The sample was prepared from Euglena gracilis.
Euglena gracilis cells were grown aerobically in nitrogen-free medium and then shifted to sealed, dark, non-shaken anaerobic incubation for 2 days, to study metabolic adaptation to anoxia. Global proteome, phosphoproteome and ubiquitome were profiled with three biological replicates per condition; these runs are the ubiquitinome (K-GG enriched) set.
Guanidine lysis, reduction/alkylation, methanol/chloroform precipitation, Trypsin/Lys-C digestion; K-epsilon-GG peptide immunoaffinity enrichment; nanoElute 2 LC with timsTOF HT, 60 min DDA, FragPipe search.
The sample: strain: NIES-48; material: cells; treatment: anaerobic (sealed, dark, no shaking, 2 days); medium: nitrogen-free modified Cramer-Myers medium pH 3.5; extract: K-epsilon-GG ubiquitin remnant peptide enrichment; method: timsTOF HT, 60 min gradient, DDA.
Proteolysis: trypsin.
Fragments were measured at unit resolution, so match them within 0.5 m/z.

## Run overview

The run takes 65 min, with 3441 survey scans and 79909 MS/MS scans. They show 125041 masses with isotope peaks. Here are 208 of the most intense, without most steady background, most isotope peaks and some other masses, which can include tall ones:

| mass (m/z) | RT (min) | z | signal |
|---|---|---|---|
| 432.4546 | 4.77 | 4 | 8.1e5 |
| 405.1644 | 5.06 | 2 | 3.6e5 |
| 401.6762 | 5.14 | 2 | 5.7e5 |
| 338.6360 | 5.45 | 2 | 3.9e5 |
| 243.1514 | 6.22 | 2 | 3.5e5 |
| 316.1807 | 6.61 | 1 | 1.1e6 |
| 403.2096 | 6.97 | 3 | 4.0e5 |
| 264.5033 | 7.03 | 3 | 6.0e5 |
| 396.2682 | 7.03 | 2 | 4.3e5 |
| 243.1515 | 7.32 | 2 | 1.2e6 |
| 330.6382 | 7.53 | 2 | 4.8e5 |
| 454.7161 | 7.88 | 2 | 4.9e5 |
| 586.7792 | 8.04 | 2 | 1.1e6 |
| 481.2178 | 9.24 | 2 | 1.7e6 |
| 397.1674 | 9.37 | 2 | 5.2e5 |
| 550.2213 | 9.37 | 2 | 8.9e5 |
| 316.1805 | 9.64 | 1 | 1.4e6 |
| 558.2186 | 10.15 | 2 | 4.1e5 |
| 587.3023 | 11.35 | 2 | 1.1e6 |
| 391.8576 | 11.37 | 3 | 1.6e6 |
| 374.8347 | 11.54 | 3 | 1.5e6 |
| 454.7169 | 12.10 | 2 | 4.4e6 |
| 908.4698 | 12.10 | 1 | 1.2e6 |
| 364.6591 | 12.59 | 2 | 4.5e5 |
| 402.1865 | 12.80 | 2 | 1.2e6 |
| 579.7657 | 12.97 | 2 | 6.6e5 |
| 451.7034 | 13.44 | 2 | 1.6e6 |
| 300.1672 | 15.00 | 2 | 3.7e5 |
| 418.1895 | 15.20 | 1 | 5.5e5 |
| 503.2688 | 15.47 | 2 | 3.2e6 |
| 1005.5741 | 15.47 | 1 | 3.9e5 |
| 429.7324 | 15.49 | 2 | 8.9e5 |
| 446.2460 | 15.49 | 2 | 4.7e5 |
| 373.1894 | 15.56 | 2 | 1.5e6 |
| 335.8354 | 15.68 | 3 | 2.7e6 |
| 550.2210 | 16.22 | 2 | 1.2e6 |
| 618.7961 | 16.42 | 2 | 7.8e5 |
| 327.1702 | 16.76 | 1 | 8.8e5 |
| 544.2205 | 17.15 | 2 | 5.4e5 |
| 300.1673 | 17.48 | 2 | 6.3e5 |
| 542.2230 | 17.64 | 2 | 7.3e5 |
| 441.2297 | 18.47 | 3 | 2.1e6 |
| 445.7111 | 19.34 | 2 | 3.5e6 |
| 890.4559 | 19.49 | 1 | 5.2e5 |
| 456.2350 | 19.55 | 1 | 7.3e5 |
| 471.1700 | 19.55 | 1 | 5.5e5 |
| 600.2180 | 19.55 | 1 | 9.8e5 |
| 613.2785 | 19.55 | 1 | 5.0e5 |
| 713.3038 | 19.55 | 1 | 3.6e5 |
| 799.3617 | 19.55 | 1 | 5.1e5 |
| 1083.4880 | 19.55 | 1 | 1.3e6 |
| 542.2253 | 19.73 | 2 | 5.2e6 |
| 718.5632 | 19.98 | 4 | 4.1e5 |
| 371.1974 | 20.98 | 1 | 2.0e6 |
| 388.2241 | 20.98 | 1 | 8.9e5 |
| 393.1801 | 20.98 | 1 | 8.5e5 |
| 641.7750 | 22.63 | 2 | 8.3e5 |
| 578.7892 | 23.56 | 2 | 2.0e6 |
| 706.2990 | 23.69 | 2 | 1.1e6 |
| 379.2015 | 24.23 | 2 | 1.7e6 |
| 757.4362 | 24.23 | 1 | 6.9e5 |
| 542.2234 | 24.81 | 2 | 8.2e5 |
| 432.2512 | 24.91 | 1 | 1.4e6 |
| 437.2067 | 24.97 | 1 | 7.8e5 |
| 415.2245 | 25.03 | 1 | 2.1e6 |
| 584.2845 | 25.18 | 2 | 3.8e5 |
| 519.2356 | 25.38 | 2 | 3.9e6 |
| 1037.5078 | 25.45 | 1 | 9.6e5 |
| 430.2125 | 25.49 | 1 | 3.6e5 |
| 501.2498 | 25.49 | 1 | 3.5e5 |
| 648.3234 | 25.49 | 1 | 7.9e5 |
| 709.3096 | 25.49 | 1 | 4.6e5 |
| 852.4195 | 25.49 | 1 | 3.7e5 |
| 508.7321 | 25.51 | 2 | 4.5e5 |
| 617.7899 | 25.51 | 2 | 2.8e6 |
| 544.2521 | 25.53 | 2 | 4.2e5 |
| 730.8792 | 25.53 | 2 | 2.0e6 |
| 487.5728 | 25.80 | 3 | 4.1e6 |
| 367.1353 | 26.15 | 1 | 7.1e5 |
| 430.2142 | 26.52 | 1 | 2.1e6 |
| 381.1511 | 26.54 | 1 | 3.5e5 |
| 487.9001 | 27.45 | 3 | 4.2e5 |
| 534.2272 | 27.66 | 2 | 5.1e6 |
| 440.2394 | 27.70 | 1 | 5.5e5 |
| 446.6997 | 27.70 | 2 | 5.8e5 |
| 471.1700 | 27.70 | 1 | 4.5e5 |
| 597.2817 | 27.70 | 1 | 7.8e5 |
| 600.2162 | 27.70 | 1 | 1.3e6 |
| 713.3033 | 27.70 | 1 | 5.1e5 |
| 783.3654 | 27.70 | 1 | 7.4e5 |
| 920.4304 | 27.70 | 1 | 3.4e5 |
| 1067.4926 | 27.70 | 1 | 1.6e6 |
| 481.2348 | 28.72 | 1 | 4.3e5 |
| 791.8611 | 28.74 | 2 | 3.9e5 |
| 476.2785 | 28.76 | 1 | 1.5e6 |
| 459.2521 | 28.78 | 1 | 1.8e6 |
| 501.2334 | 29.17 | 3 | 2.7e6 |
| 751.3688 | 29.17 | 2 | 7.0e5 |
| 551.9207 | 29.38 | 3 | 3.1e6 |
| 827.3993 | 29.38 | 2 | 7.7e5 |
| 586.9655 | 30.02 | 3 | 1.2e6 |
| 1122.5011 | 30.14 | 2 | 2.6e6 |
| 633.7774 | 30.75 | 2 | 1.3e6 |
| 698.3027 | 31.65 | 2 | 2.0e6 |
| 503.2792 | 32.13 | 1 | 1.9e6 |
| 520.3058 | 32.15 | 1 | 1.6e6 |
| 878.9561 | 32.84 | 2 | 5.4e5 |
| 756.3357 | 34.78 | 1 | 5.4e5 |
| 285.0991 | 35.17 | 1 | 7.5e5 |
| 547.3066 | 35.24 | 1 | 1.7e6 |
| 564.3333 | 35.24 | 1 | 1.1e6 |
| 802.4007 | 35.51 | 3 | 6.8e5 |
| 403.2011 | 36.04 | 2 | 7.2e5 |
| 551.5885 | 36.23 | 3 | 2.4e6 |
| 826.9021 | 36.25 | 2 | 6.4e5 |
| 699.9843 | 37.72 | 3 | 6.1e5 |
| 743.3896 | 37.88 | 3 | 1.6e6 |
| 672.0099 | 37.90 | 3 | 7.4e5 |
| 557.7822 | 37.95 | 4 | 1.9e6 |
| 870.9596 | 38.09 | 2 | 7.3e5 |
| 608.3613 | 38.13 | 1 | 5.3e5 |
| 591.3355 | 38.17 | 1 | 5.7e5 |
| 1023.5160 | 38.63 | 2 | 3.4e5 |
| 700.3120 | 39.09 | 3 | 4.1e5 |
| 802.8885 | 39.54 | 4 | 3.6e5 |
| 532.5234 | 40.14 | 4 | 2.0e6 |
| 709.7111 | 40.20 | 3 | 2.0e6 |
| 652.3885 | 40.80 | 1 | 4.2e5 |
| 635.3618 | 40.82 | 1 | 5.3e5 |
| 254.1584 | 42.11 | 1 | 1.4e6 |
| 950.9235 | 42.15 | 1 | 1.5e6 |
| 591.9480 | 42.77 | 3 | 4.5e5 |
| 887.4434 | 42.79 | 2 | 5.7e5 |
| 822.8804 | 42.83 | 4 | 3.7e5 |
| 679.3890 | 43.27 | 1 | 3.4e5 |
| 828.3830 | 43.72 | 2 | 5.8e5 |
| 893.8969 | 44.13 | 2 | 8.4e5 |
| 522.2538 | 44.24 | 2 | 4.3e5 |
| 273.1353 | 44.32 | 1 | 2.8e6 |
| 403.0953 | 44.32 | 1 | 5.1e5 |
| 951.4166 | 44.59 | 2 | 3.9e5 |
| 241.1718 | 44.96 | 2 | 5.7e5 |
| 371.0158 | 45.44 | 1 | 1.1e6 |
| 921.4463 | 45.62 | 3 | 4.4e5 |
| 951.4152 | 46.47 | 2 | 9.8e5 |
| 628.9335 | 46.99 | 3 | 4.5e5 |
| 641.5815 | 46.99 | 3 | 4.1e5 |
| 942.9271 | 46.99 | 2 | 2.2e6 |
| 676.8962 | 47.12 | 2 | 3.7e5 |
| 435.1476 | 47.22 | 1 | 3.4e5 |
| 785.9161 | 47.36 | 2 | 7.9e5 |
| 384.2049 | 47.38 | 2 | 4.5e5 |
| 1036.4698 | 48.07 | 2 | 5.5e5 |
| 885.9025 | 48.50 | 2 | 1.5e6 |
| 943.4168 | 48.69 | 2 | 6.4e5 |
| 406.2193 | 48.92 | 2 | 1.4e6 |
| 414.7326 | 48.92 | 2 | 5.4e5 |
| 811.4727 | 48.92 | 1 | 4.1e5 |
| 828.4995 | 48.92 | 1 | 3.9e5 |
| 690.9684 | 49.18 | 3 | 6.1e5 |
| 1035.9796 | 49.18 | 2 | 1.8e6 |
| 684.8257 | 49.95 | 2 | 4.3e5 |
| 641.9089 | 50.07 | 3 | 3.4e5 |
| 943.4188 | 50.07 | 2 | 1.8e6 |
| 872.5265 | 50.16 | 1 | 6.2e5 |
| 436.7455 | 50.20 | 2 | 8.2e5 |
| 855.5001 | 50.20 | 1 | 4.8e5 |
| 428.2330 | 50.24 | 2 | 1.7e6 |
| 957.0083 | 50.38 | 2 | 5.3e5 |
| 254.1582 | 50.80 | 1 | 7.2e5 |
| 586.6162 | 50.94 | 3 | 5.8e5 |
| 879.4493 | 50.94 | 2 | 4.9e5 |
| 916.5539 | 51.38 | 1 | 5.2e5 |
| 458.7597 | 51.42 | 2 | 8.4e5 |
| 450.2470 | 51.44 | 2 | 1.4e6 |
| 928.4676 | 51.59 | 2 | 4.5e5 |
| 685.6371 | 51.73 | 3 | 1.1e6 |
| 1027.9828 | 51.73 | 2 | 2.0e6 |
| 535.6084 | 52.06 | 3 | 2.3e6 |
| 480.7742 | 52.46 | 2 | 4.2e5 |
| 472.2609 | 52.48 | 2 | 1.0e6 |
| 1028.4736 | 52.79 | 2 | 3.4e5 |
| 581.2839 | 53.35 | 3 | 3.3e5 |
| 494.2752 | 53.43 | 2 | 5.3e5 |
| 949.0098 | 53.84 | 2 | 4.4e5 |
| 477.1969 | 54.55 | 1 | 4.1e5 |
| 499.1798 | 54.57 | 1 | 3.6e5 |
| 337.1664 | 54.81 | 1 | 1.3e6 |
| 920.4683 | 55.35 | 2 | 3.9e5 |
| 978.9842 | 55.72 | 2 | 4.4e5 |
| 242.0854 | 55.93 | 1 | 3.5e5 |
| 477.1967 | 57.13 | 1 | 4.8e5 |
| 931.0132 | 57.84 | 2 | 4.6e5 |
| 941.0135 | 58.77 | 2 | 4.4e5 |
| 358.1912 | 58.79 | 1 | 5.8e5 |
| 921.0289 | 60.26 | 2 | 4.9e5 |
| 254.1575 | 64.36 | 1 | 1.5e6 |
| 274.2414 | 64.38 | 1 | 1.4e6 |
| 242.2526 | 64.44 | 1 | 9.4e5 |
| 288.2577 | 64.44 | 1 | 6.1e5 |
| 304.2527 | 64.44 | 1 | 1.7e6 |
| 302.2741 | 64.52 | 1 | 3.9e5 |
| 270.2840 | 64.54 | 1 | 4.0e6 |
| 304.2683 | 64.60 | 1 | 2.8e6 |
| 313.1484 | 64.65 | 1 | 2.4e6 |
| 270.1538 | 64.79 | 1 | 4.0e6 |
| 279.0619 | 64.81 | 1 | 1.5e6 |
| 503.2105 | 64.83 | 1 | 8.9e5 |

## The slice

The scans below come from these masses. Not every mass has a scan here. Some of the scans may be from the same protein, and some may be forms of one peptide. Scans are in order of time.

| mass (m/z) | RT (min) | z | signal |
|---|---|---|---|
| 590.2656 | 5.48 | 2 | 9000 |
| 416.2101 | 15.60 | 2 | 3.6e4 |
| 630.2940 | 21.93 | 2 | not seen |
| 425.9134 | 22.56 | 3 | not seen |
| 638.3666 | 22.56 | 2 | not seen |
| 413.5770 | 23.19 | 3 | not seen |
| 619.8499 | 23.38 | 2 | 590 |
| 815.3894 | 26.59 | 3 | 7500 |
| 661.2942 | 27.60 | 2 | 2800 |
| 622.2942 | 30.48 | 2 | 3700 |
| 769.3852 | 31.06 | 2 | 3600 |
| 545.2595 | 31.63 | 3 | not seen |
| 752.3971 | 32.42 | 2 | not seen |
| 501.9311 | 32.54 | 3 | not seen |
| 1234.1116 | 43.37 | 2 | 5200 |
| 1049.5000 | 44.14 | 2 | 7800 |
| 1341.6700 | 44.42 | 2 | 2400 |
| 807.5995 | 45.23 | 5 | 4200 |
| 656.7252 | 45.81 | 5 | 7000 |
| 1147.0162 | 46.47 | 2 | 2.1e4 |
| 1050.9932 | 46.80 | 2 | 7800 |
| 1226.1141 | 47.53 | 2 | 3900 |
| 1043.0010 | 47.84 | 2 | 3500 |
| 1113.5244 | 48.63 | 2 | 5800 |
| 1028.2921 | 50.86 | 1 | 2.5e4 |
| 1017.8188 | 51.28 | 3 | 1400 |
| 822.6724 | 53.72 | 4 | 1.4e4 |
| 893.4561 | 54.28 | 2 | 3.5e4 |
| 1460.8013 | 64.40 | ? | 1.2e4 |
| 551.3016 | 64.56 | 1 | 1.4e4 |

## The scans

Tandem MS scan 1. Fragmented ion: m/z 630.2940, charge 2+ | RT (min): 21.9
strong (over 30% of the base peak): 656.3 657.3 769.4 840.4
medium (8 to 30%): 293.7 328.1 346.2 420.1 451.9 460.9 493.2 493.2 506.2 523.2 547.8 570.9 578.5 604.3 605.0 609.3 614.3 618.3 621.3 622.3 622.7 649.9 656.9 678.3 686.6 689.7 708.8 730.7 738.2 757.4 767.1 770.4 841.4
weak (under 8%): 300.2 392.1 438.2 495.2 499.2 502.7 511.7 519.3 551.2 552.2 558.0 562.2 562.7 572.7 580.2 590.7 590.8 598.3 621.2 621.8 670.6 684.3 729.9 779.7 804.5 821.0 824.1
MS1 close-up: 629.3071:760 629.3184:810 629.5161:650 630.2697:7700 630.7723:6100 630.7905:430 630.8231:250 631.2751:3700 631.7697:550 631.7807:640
First choice: TGNM(ox)ALYFGNR
P(correct): 99%
Interpreted peaks: 328.1: y3-H2O, 346.2: y3, 392.1: a4, 420.1: b4, 493.2: y4, 551.2: y9++, 604.3: b6, 621.3: p-H2O++, 656.3: y5, 769.4: y6, 770.4: y6 iso1, 840.4: y7, 841.4: y7 iso1

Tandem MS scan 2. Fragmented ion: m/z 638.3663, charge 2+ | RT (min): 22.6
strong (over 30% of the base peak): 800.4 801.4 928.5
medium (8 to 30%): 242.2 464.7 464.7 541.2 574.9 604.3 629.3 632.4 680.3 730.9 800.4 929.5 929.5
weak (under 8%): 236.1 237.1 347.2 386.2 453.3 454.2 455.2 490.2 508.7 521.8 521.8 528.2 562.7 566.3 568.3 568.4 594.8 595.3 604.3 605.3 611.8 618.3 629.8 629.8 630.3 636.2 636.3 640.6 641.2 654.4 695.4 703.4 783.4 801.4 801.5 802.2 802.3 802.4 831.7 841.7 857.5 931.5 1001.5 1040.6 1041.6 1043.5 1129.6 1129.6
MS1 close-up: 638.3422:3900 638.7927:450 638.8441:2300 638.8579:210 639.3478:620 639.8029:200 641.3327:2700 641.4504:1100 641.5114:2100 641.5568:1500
First choice: SFIKPVQESLK
P(correct): 99%
Interpreted peaks: 242.2: y2-H2O, 347.2: y3, 464.7: y8++, 594.8: y10++, 604.3: y5, 629.3: p-H2O++, 654.4: b6-H2O, 703.4: y6, 800.4: y7, 928.5: y8, 929.5: b8, 1041.6: y9, 1129.6: b10

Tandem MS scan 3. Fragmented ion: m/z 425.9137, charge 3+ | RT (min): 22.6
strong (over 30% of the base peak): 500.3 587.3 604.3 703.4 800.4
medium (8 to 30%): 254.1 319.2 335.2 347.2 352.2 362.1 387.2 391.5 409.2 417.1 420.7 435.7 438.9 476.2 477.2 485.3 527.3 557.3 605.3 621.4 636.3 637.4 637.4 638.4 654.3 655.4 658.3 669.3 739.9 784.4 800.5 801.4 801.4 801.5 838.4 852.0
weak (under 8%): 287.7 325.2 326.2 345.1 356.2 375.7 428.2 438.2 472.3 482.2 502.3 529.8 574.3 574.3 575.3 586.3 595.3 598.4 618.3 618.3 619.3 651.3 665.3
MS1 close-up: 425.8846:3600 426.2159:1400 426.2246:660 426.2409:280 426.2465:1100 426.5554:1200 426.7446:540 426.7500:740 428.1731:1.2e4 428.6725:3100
Same neutral mass as scan 2, in a different charge state and at about the same time. The peaks in common include scan 2's y3, y5 and y6.
First choice: SFIKPVQESLK
P(correct): 99%
Interpreted peaks: 347.2: y3, 352.2: y6++, 476.2: y4 or b4, 587.3: y5-NH3, 604.3: y5, 605.3: y5 iso1, 703.4: y6, 800.4: y7 or b7

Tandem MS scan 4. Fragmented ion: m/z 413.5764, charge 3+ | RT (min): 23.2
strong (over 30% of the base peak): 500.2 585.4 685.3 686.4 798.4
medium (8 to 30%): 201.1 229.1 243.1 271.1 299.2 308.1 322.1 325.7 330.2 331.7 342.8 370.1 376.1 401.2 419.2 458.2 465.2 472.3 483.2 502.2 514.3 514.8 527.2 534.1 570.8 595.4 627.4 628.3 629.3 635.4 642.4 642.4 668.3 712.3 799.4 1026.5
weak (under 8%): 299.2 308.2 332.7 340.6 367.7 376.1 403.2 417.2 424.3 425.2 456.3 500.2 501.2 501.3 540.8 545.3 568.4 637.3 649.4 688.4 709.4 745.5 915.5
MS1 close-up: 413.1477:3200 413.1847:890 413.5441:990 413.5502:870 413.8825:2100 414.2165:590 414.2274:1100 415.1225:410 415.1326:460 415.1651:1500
First choice: VLDILGKPNNR
P(correct): 99%
Interpreted peaks: 271.1: y2-H2O, 370.1: b7++, 403.2: y3, 419.2: b8++, 456.3: y8++, 483.2: y4-NH3, 500.2: y4, 501.2: y4 iso1, 514.3: y9++, 570.8: y10++, 685.3: y6, 798.4: y7, 799.4: y7 iso1, 1026.5: y9

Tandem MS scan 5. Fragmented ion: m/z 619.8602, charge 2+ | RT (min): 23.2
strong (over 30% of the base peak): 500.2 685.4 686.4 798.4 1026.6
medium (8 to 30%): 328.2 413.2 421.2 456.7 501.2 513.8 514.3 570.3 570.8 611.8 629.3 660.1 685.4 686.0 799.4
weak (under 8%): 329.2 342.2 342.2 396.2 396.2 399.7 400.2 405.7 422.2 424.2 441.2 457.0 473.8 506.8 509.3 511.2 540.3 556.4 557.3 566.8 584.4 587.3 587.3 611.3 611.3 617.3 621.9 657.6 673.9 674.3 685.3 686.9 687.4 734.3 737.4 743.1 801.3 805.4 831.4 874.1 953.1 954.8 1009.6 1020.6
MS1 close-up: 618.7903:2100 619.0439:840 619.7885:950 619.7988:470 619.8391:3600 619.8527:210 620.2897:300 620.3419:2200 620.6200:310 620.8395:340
Same neutral mass as scan 4, in a different charge state and at about the same time. The peaks in common include scan 4's y4, y6, y7, y8++, y9, y9++ and y10++.
First choice: VLDILGKPNNR
P(correct): 99%
Interpreted peaks: 328.2: b3, 413.2: a4, 441.2: b4, 456.7: y8++, 500.2: y4, 514.3: y9++, 570.3: y10++, 611.8: p-NH3++, 685.4: y6, 798.4: y7, 799.4: y7 iso1, 1009.6: y9-NH3, 1026.6: y9

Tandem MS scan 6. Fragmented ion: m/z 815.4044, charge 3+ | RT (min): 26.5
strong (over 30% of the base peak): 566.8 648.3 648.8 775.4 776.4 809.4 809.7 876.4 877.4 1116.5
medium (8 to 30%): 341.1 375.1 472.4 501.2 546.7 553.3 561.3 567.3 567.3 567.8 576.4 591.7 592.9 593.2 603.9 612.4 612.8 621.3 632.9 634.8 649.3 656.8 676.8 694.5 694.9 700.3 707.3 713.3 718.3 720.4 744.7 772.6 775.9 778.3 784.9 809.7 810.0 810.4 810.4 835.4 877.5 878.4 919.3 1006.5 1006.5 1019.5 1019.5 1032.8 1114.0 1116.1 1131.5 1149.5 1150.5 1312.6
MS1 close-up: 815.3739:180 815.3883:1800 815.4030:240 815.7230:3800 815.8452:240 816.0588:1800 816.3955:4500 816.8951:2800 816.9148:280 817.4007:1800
First choice: AAAPSGNHVTILYGSETGNSEGLAK
P(correct): 90%
Interpreted peaks: 546.7: y11++, 566.8: b12++, 648.3: b13++, 656.8: y13++, 676.8: b14++, 700.3: y7-H2O, 713.3: y14++, 718.3: y7, 720.4: b15++, 744.7: y22+++, 775.4: y8, 775.9: b16-H2O++, 784.9: b16++, 809.7: p-H2O+++, 835.4: b17++, 876.4: y9, 877.4: y9 iso1, 1019.5: b11, 1114.0: b23++, 1116.5: y22++, 1131.5: y12-H2O, 1149.5: y12 or b24++, 1312.6: y13

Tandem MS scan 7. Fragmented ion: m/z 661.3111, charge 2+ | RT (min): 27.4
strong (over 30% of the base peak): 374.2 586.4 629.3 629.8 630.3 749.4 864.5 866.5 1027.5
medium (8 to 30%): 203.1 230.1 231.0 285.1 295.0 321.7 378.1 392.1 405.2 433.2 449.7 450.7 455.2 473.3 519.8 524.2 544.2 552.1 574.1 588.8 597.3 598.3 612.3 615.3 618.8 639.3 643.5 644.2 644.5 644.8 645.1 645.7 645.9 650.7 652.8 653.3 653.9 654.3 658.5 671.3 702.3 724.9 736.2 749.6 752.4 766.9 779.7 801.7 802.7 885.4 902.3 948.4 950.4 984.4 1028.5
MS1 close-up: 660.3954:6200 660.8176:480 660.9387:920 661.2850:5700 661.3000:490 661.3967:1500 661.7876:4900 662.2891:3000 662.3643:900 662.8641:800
First choice: M(ox)M(ox)YDYLVVQK
P(correct): 99%
Interpreted peaks: 295.0: b2, 374.2: y3, 473.3: y4, 586.4: y5, 736.2: b5, 749.4: y6, 864.5: y7, 948.4: b7, 1027.5: y8, 1028.5: y8 iso1

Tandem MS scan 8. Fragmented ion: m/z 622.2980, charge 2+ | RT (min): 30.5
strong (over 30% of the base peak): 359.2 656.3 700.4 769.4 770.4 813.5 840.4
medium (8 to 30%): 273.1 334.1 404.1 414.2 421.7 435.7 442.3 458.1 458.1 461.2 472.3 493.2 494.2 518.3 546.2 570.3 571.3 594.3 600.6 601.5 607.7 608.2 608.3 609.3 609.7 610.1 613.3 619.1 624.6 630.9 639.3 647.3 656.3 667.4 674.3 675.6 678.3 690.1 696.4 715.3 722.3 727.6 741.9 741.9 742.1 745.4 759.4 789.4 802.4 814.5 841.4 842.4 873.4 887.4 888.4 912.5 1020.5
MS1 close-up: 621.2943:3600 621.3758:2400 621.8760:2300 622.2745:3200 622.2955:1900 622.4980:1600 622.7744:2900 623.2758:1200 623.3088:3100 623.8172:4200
Against scan 1, the neutral mass is about 15.99 Da lighter. The peaks in common include that scan's y4, y5, y6 and y7. Shifted by that mass: that scan's b4 to 404.1.
First choice: TGNMALYFGNR
P(correct): 99%
Interpreted peaks: 273.1: b3, 404.1: b4, 458.1: b5-NH3, 493.2: y4, 570.3: b6-H2O, 613.3: p-H2O++, 639.3: y5-NH3, 656.3: y5, 769.4: y6, 770.4: y6 iso1, 840.4: y7, 841.4: y7 iso1

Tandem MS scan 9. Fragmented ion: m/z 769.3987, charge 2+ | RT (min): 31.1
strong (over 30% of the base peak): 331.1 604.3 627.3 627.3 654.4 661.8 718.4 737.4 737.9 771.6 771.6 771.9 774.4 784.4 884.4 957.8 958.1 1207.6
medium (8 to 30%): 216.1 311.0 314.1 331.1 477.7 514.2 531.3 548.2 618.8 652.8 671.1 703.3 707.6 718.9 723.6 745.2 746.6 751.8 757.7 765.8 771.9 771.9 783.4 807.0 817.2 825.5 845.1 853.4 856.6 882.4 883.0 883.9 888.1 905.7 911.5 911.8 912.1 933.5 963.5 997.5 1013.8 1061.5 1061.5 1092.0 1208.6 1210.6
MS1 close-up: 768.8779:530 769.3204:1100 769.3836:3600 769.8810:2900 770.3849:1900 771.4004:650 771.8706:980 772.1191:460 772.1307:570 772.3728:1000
First choice: SKDPLLEQIYGM(ox)K
P(correct): 99%
Interpreted peaks: 216.1: b2, 314.1: b3-NH3, 331.1: b3, 514.2: y4, 604.3: y10++, 627.3: y5, 654.4: b6, 661.8: y11++, 783.4: b7, 884.4: y7, 911.5: b8, 997.5: y8, 1207.6: y10, 1208.6: y10 iso1

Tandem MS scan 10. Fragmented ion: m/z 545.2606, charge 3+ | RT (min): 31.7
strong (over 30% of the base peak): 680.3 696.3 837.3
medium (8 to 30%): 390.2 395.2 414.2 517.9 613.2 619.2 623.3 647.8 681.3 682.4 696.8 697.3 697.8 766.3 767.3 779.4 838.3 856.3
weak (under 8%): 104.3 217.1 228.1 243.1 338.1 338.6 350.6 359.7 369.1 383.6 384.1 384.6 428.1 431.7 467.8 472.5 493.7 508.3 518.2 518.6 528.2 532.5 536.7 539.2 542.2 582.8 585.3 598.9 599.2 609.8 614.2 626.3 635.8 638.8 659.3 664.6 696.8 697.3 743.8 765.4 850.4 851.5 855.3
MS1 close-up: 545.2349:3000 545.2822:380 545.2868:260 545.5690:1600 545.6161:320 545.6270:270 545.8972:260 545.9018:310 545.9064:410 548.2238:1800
First choice: ELPHC(cam)M(ox)AVGDLFTK
P(correct): 99%
Interpreted peaks: 243.1: b2, 390.2: y7++, 395.2: y3, 428.1: b7++, 508.3: y4, 619.2: b5-H2O, 623.3: y5, 647.8: y11++, 680.3: y6, 681.3: y6 iso1, 696.3: y12++, 766.3: b6-H2O, 767.3: b6-H2O iso1, 779.4: y7, 837.3: b7-H2O, 838.3: b7-H2O iso1, 850.4: y8, 855.3: b7

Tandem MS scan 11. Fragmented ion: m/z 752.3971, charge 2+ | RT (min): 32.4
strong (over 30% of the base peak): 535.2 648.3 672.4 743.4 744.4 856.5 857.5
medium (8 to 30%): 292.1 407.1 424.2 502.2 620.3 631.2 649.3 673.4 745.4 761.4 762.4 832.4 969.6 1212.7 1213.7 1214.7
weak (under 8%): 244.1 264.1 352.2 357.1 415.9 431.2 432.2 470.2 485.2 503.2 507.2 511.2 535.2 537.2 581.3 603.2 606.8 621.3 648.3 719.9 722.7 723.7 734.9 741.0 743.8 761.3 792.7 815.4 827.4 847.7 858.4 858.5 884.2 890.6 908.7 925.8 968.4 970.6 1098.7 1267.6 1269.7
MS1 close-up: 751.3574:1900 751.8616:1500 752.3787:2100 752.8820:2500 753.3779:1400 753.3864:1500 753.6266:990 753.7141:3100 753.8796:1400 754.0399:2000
First choice: YQDQIIAGLAQQR
P(correct): 99%
Interpreted peaks: 264.1: a2, 292.1: b2, 407.1: b3, 431.2: y3, 502.2: y4, 503.2: y4 iso1, 507.2: a4, 535.2: b4, 606.8: y11++, 620.3: a5, 631.2: b5-NH3, 648.3: b5, 672.4: y6, 673.4: y6 iso1, 761.4: b6, 815.4: b7-NH3, 832.4: b7, 856.5: y8, 857.5: y8 iso1, 969.6: y9, 970.6: y9 iso1, 1212.7: y11

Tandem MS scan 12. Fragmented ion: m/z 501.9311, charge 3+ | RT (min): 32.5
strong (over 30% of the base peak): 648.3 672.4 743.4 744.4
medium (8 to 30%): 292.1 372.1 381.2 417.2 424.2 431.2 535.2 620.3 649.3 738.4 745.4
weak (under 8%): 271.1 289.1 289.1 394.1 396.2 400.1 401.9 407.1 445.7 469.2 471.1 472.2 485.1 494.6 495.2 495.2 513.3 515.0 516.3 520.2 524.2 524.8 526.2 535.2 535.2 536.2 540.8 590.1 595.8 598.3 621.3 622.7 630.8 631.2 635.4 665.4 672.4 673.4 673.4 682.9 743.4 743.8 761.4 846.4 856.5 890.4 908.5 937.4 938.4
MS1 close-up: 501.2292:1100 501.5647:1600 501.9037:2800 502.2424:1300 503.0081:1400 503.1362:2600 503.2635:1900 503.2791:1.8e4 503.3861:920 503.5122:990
Same neutral mass as scan 11, in a different charge state and at about the same time. Shared peaks include that scan's b2, b3, b4, b5, b6, y3, y6 and y8.
First choice: YQDQIIAGLAQQR
P(correct): 99%
Interpreted peaks: 292.1: b2, 372.1: y7++ or b6-H2O++, 381.2: b6++, 407.1: b3, 431.2: y3, 535.2: b4, 620.3: a5, 631.2: b5-NH3, 648.3: b5, 649.3: b5 iso1, 672.4: y6, 743.4: y7, 761.4: b6, 856.5: y8

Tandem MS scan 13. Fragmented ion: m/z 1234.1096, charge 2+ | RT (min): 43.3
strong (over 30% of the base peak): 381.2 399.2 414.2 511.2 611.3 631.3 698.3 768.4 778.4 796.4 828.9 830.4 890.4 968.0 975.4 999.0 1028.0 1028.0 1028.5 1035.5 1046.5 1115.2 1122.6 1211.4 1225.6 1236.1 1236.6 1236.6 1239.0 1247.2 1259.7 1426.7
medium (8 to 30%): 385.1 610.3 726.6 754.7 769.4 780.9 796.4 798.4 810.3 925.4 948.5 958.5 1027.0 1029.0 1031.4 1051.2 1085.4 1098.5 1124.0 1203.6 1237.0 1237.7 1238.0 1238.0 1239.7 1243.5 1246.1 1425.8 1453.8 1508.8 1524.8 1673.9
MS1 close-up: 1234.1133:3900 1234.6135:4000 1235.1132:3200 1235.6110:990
First choice: GDQLPVSVM(ox)TPGGTFPVGTTQYAK
P(correct): 90%
Interpreted peaks: 381.2: y3, 414.2: b4, 511.2: b5, 610.3: y5 or b6, 768.4: y7, 778.4: b8-H2O, 796.4: b8, 925.4: b9-H2O, 1028.0: y20++, 1524.8: y15

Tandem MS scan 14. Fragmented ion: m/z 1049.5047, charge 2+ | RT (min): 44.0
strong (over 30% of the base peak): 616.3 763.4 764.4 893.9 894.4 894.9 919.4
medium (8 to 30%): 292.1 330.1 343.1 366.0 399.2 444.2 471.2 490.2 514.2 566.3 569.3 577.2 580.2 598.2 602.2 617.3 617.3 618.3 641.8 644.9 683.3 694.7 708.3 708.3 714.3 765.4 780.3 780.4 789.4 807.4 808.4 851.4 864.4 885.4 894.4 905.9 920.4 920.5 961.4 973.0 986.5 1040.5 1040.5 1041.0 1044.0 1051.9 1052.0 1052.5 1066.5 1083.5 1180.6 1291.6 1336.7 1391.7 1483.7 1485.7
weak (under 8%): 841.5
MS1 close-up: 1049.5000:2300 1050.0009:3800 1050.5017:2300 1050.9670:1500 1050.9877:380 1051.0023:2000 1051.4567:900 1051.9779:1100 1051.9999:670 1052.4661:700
First choice: TDLSYQVGDSLGVFPENTR
P(correct): 99%
Interpreted peaks: 330.1: b3, 399.2: b4-H2O, 580.2: b5, 616.3: y5, 617.3: y5 iso1, 708.3: b6, 763.4: y6, 789.4: b7-H2O, 807.4: b7, 808.4: b7 iso1, 841.5: y15++, 864.4: b8, 919.4: y8, 920.4: y8 iso1, 961.4: b9-H2O, 1040.5: p-H2O++, 1066.5: b10, 1291.6: y12

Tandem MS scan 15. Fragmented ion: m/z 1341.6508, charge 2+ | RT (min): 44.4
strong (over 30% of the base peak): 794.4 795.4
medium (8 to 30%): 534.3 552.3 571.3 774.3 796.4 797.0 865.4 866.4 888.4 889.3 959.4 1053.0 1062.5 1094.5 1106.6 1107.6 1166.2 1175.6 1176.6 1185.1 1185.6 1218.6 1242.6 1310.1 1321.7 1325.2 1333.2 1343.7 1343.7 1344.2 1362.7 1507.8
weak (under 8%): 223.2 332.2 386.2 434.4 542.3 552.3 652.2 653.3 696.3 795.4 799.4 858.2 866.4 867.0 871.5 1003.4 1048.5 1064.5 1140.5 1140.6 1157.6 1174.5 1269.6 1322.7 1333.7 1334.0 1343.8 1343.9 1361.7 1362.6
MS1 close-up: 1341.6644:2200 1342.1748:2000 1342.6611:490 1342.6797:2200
First choice: TVIANATGC(cam)SSIWGGTAGLAPYTTNAK
P(correct): 90%
Interpreted peaks: 332.2: y3, 534.3: y5, 542.3: a6, 552.3: b6-H2O, 794.4: y7, 865.4: y8, 866.4: y8 iso1, 871.5: b9-NH3, 888.4: b9, 889.3: b9 iso1, 1062.5: b11, 1106.6: y11, 1107.6: y11 iso1, 1140.5: y23-H2O++, 1157.6: b12-H2O, 1175.6: b12, 1176.6: b12 iso1, 1185.6: y24++, 1321.7: y14, 1322.7: y14 iso1, 1333.7: a13, 1343.7: b13-H2O, 1361.7: b13, 1507.8: y15

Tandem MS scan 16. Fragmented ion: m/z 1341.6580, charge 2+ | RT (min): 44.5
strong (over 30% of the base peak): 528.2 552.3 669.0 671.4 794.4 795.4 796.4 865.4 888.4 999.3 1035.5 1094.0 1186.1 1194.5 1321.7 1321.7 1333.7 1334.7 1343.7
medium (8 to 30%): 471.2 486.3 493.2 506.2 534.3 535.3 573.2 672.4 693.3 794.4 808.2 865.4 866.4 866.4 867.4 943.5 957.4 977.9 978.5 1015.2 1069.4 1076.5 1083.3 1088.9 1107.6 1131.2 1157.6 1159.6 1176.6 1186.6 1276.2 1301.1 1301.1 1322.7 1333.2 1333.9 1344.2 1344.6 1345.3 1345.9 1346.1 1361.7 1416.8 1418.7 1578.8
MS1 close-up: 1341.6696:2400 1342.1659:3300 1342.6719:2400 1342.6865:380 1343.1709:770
Same precursor as scan 15 and at about the same time. Shared peaks include that scan's b9, b13, y5, y7, y8 and y14.
First choice: TVIANATGC(cam)SSIWGGTAGLAPYTTNAK
P(correct): 90%
Interpreted peaks: 471.2: a5, 534.3: y5, 552.3: b6-H2O, 671.4: b7, 794.4: y7, 865.4: y8, 888.4: b9, 957.4: b10-H2O, 977.9: y19++, 978.5: y9, 1035.5: y10, 1157.6: b12-H2O, 1321.7: y14, 1322.7: y14 iso1, 1343.7: b13-H2O, 1361.7: b13, 1418.7: b14

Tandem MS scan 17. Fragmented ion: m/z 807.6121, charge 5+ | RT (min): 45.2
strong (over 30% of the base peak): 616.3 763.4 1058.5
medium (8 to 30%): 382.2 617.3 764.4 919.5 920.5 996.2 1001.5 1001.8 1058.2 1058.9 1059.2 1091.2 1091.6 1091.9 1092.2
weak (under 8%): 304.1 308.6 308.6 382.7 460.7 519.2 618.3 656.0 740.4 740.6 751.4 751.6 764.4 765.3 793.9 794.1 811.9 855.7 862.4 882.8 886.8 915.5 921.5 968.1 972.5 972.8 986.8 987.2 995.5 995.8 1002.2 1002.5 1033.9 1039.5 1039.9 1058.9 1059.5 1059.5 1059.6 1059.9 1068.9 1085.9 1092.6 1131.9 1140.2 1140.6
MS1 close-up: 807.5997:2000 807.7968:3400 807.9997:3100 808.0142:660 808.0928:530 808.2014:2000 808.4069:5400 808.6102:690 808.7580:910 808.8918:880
Relative to scan 14, the neutral mass is about 1936.03 Da heavier. Shared peaks include that scan's y5, y6 and y8.
First choice: ITPADHTRNFVTIRWKTDLSYQVGDSLGVFPENTR
P(correct): 90%
Interpreted peaks: 382.2: y6++, 519.2: y4, 616.3: y5, 763.4: y6, 764.4: y6 iso1, 862.4: y7, 919.5: y8, 920.5: y8 iso1, 1001.8: b26+++, 1058.5: b28+++, 1091.6: b29+++

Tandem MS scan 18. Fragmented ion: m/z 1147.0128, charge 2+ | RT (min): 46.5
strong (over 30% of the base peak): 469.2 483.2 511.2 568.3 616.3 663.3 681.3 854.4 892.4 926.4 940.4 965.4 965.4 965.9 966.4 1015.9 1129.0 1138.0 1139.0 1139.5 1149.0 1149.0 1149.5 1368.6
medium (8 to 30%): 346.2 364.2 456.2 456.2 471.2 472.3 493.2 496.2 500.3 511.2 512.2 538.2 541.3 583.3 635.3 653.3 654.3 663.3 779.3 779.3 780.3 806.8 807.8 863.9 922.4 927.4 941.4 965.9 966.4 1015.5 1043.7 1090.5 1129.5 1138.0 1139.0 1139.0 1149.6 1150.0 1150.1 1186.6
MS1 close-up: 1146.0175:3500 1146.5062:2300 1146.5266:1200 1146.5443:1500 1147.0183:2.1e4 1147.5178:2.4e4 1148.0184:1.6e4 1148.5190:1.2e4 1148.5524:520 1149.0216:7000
First choice: YTVFGLGDSTYYFYC(cam)HTAK
P(correct): 99%
Interpreted peaks: 346.2: b3-H2O, 364.2: b3, 456.2: y4, 483.2: a4, 493.2: b4-H2O, 511.2: b4, 568.3: b5, 616.3: y5, 653.3: a6, 663.3: b6-H2O, 681.3: b6, 779.3: y6, 806.8: y13++, 892.4: y15++, 922.4: b9-H2O, 926.4: y7, 927.4: y7 iso1, 940.4: b9, 941.4: b9 iso1, 965.4: y16++, 1138.0: p-H2O++, 1186.6: b11-H2O

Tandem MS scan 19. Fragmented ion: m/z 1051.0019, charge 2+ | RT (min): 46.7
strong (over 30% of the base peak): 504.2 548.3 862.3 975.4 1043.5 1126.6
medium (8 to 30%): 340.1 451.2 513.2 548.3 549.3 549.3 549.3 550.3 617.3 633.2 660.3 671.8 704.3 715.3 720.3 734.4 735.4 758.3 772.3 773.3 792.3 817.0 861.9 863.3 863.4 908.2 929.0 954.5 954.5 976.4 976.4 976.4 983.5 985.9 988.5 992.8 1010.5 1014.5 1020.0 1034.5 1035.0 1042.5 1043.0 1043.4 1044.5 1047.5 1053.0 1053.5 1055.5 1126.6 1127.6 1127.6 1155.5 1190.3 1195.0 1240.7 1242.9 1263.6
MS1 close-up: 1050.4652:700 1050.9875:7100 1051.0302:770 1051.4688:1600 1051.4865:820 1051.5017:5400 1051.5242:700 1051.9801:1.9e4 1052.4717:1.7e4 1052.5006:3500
First choice: M(ox)VQESEAAIATGYWPLYR
P(correct): 99%
Interpreted peaks: 451.2: y3, 504.2: b4, 548.3: y4, 720.3: b6, 734.4: y5, 862.3: b8, 863.3: b8 iso1, 954.5: y7, 975.4: b9, 976.4: b9 iso1, 1055.5: y8, 1126.6: y9

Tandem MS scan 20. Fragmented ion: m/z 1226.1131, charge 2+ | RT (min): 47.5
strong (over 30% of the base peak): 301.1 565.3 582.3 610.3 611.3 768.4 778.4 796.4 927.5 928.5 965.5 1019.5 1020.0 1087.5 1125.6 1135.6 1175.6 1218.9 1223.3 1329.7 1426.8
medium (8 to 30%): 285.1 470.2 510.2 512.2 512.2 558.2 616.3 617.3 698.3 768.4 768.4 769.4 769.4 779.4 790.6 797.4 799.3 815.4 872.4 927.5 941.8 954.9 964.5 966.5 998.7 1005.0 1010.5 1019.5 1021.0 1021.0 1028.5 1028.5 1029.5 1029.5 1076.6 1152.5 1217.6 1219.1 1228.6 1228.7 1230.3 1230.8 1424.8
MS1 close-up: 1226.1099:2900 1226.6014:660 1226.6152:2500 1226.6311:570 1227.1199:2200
Compared with scan 13, this peptide measures about 15.99 Da lighter. Recurring here: scan 13's b8 and y7. Shifted by that mass, divided by the ion's charge: that scan's y20++ to 1019.5.
First choice: GDQLPVSVMTPGGTFPVGTTQYAK
P(correct): 90%
Interpreted peaks: 301.1: b3, 582.3: a6, 610.3: y5 or b6, 768.4: y7, 778.4: b8-H2O, 796.4: b8, 797.4: b8 iso1, 927.5: b9, 964.5: y9, 1010.5: b10-H2O, 1019.5: y20++, 1028.5: b10, 1125.6: b11

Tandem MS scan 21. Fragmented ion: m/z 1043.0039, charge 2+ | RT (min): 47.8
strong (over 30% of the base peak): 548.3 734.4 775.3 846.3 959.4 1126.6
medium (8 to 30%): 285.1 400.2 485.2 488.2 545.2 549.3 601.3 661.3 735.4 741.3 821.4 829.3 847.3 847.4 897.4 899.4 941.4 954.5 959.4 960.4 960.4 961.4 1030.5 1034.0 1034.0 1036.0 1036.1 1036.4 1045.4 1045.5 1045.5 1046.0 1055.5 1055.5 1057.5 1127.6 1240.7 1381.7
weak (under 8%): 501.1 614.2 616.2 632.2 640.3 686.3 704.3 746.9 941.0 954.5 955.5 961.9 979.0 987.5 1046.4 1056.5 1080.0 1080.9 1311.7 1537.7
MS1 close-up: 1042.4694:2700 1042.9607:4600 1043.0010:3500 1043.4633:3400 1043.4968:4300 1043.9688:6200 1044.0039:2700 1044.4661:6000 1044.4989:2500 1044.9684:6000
Relative to scan 19, the neutral mass is about 16.00 Da lighter. The peaks in common include scan 19's y4, y5, y7, y8 and y9. Shifted by that mass: that scan's b4 to 488.2, b6 to 704.3, b8 to 846.3, b9 to 959.4.
First choice: MVQESEAAIATGYWPLYR
P(correct): 99%
Interpreted peaks: 488.2: b4, 548.3: y4, 549.3: y4 iso1, 686.3: b6-H2O, 704.3: b6, 734.4: y5, 735.4: y5 iso1, 746.9: y13-H2O++, 775.3: b7, 829.3: b8-NH3, 846.3: b8, 847.3: b8 iso1, 897.4: y6, 941.4: b9-H2O, 954.5: y7, 959.4: b9, 960.4: b9 iso1, 1030.5: b10, 1034.0: p-H2O++, 1055.5: y8, 1056.5: y8 iso1, 1126.6: y9, 1127.6: y9 iso1, 1381.7: y12, 1537.7: b14

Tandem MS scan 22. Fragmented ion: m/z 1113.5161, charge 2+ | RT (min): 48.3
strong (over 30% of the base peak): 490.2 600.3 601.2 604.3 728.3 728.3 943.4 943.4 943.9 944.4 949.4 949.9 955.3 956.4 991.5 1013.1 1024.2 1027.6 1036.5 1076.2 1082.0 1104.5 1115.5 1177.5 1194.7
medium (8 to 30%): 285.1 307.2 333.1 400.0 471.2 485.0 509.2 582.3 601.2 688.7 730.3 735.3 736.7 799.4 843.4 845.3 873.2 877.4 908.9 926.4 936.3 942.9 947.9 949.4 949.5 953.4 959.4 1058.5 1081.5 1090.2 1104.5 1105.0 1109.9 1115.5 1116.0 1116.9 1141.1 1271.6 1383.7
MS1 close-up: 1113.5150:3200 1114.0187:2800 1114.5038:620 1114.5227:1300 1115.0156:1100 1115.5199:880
First choice: AGGLTAEQAENEVIDM(ox)FTTGR
P(correct): 90%
Interpreted peaks: 333.1: y3, 471.2: b6, 582.3: b7-H2O, 600.3: b7, 728.3: y6 or b8, 799.4: b9, 843.4: y7, 956.4: y8, 1104.5: p-H2O++, 1383.7: b14

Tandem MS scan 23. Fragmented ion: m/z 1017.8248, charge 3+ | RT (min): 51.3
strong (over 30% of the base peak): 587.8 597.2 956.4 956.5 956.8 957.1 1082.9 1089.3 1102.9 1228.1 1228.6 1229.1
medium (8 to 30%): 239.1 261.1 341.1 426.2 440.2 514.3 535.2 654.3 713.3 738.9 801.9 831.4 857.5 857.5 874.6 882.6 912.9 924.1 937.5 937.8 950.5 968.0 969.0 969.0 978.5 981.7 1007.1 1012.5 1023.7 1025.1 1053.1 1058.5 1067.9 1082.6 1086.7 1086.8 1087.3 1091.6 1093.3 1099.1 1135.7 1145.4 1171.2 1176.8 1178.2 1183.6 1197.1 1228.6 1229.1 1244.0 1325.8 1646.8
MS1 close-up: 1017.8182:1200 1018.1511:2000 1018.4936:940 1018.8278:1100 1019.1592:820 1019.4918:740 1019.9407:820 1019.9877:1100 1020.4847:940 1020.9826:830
First choice: GQGPAWGNSLFEDNAEFGFGIAVANAQKR
P(correct): 90%
Interpreted peaks: 514.3: y10++, 587.8: y11++, 597.2: b6, 654.3: b7, 857.5: y8, 937.5: y26+++, 956.5: y27+++, 969.0: y18++, 1089.3: b21-H2O++, 1099.1: y20++, 1228.1: y23++

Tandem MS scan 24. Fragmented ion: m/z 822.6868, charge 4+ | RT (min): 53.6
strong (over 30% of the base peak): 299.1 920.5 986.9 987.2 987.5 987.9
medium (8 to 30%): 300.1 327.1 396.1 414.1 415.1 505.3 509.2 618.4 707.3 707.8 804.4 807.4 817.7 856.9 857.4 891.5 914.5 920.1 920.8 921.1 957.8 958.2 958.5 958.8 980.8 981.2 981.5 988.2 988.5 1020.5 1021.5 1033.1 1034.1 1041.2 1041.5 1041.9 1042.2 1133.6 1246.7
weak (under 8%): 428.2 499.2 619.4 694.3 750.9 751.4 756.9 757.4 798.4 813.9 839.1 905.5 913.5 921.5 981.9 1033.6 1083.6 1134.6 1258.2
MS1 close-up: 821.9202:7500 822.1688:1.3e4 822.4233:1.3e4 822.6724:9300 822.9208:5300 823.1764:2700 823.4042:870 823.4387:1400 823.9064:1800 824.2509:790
First choice: YYSISSAPIHTPGEVHSLVLIDTWITLSGK selected as M+3
P(correct): 99%
Interpreted peaks: 299.1: a2, 327.1: b2, 396.1: b3-H2O, 414.1: b3, 499.2: a4, 505.3: y5, 509.2: b4-H2O, 618.4: y6, 619.4: y6 iso1, 804.4: y7, 817.7: p-H2O++++, 891.5: y16++ or y25+++, 905.5: y8, 920.5: y26+++, 958.2: y27+++, 987.2: y28+++, 1020.5: y9, 1021.5: y9 iso1, 1033.1: y19++, 1083.6: y20++, 1133.6: y10, 1134.6: y10 iso1, 1246.7: y11

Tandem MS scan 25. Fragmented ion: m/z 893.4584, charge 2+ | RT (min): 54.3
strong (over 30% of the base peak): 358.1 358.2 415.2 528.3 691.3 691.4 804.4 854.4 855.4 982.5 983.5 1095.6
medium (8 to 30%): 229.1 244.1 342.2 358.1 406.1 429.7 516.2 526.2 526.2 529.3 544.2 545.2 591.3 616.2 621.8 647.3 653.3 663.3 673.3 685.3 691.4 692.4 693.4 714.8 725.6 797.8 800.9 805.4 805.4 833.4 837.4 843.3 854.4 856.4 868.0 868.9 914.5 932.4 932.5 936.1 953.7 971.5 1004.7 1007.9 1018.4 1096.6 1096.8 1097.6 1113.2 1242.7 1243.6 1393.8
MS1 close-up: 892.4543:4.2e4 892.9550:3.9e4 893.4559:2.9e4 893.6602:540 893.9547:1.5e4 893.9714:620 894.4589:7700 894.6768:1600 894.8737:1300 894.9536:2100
First choice: SVVEEFLQYYGLNPK
P(correct): 99%
Interpreted peaks: 244.1: y2, 358.2: y3, 415.2: b4, 516.2: a5, 526.2: b5-H2O, 528.3: y5, 529.3: y5 iso1, 544.2: b5, 621.8: y10++, 663.3: a6, 673.3: b6-H2O, 691.3: y6 or b6, 804.4: b7, 805.4: b7 iso1, 854.4: y7, 914.5: b8-H2O, 932.5: b8, 982.5: y8, 983.5: y8 iso1, 1095.6: y9, 1096.6: y9 iso1, 1242.7: y10, 1243.6: y10 iso1

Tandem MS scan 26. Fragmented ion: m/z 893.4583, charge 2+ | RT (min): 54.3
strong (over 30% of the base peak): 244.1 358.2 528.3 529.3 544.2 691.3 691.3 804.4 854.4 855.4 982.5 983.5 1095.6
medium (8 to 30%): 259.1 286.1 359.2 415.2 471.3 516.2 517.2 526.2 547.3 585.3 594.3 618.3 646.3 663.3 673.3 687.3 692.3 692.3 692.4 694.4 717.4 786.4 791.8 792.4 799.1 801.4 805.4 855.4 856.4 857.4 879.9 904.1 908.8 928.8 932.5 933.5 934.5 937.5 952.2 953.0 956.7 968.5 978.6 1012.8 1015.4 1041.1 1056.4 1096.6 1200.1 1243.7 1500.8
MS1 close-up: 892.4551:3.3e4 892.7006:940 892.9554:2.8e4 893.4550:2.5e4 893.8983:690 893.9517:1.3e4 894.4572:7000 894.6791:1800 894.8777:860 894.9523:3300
Same precursor as scan 25 and at about the same time. The peaks in common include that scan's b7, b8, y2, y3, y5, y7, y8 and y9.
First choice: SVVEEFLQYYGLNPK
P(correct): 99%
Interpreted peaks: 244.1: y2, 286.1: b3, 358.2: y3, 359.2: y3 iso1, 415.2: b4, 471.3: y4, 516.2: a5, 526.2: b5-H2O, 528.3: y5, 544.2: b5, 663.3: a6, 673.3: b6-H2O, 691.3: b6 or y6, 786.4: b7-H2O, 804.4: b7, 854.4: y7, 855.4: y7 iso1, 932.5: b8, 933.5: b8 iso1, 982.5: y8, 983.5: y8 iso1, 1095.6: y9, 1096.6: y9 iso1, 1500.8: y12

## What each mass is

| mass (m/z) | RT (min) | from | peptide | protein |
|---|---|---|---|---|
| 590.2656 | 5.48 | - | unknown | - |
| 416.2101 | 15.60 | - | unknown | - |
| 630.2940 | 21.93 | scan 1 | TGNM(ox)ALYFGNR | PNO |
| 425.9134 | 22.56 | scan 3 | SFIKPVQESLK | PNO |
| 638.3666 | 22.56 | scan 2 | SFIKPVQESLK | PNO |
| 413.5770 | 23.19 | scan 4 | VLDILGKPNNR | PNO |
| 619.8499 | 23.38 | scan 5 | VLDILGKPNNR | PNO |
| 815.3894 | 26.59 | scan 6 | AAAPSGNHVTILYGSETGNSEGLAK | PNO |
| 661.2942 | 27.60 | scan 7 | M(ox)M(ox)YDYLVVQK | PNO |
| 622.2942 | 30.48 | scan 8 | TGNMALYFGNR | PNO |
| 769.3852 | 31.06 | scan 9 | SKDPLLEQIYGM(ox)K | PNO |
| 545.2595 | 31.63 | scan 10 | ELPHC(cam)M(ox)AVGDLFTK | PNO |
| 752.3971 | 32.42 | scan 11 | YQDQIIAGLAQQR | PNO |
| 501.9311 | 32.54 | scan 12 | YQDQIIAGLAQQR | PNO |
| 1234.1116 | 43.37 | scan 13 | GDQLPVSVM(ox)TPGGTFPVGTTQYAK | PNO |
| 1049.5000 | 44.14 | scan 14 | TDLSYQVGDSLGVFPENTR | PNO |
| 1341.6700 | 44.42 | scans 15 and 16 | TVIANATGC(cam)SSIWGGTAGLAPYTTNAK | PNO |
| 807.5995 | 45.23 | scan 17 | ITPADHTRNFVTIRWKTDLSYQVGDSLGVFPENTR | PNO |
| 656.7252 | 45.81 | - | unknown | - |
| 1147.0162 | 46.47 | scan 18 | YTVFGLGDSTYYFYC(cam)HTAK | PNO |
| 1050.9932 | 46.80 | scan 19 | M(ox)VQESEAAIATGYWPLYR | PNO |
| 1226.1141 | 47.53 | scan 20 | GDQLPVSVMTPGGTFPVGTTQYAK | PNO |
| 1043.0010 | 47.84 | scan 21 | MVQESEAAIATGYWPLYR | PNO |
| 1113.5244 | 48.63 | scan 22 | AGGLTAEQAENEVIDM(ox)FTTGR | PNO |
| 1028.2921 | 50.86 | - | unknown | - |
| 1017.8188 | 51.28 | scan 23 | GQGPAWGNSLFEDNAEFGFGIAVANAQKR | PNO |
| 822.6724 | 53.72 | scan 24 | YYSISSAPIHTPGEVHSLVLIDTWITLSGK selected as M+3 | PNO |
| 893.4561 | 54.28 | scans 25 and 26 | SVVEEFLQYYGLNPK | PNO |
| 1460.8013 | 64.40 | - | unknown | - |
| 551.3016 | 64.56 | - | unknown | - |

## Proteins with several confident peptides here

- Scans 1, 2, 3, 4, 5, 6, 7, 8, 9, 10, 11, 12, 13, 14, 15, 16, 17, 18, 19, 20, 21, 22, 23, 24, 25 and 26: 18 peptides of Pyruvate dehydrogenase [NADP(+)], mitochondrial (PNO, Q94IN5, Euglena gracilis). These scans cover residues 718-741, 896-951, 991-1016, 1149-1166, 1240-1264, 1333-1351, 1438-1487, 1499-1523, 1589-1618, 1684-1694, 1742-1751, 1761-1771 and 1777-1797 of its 1803 residues.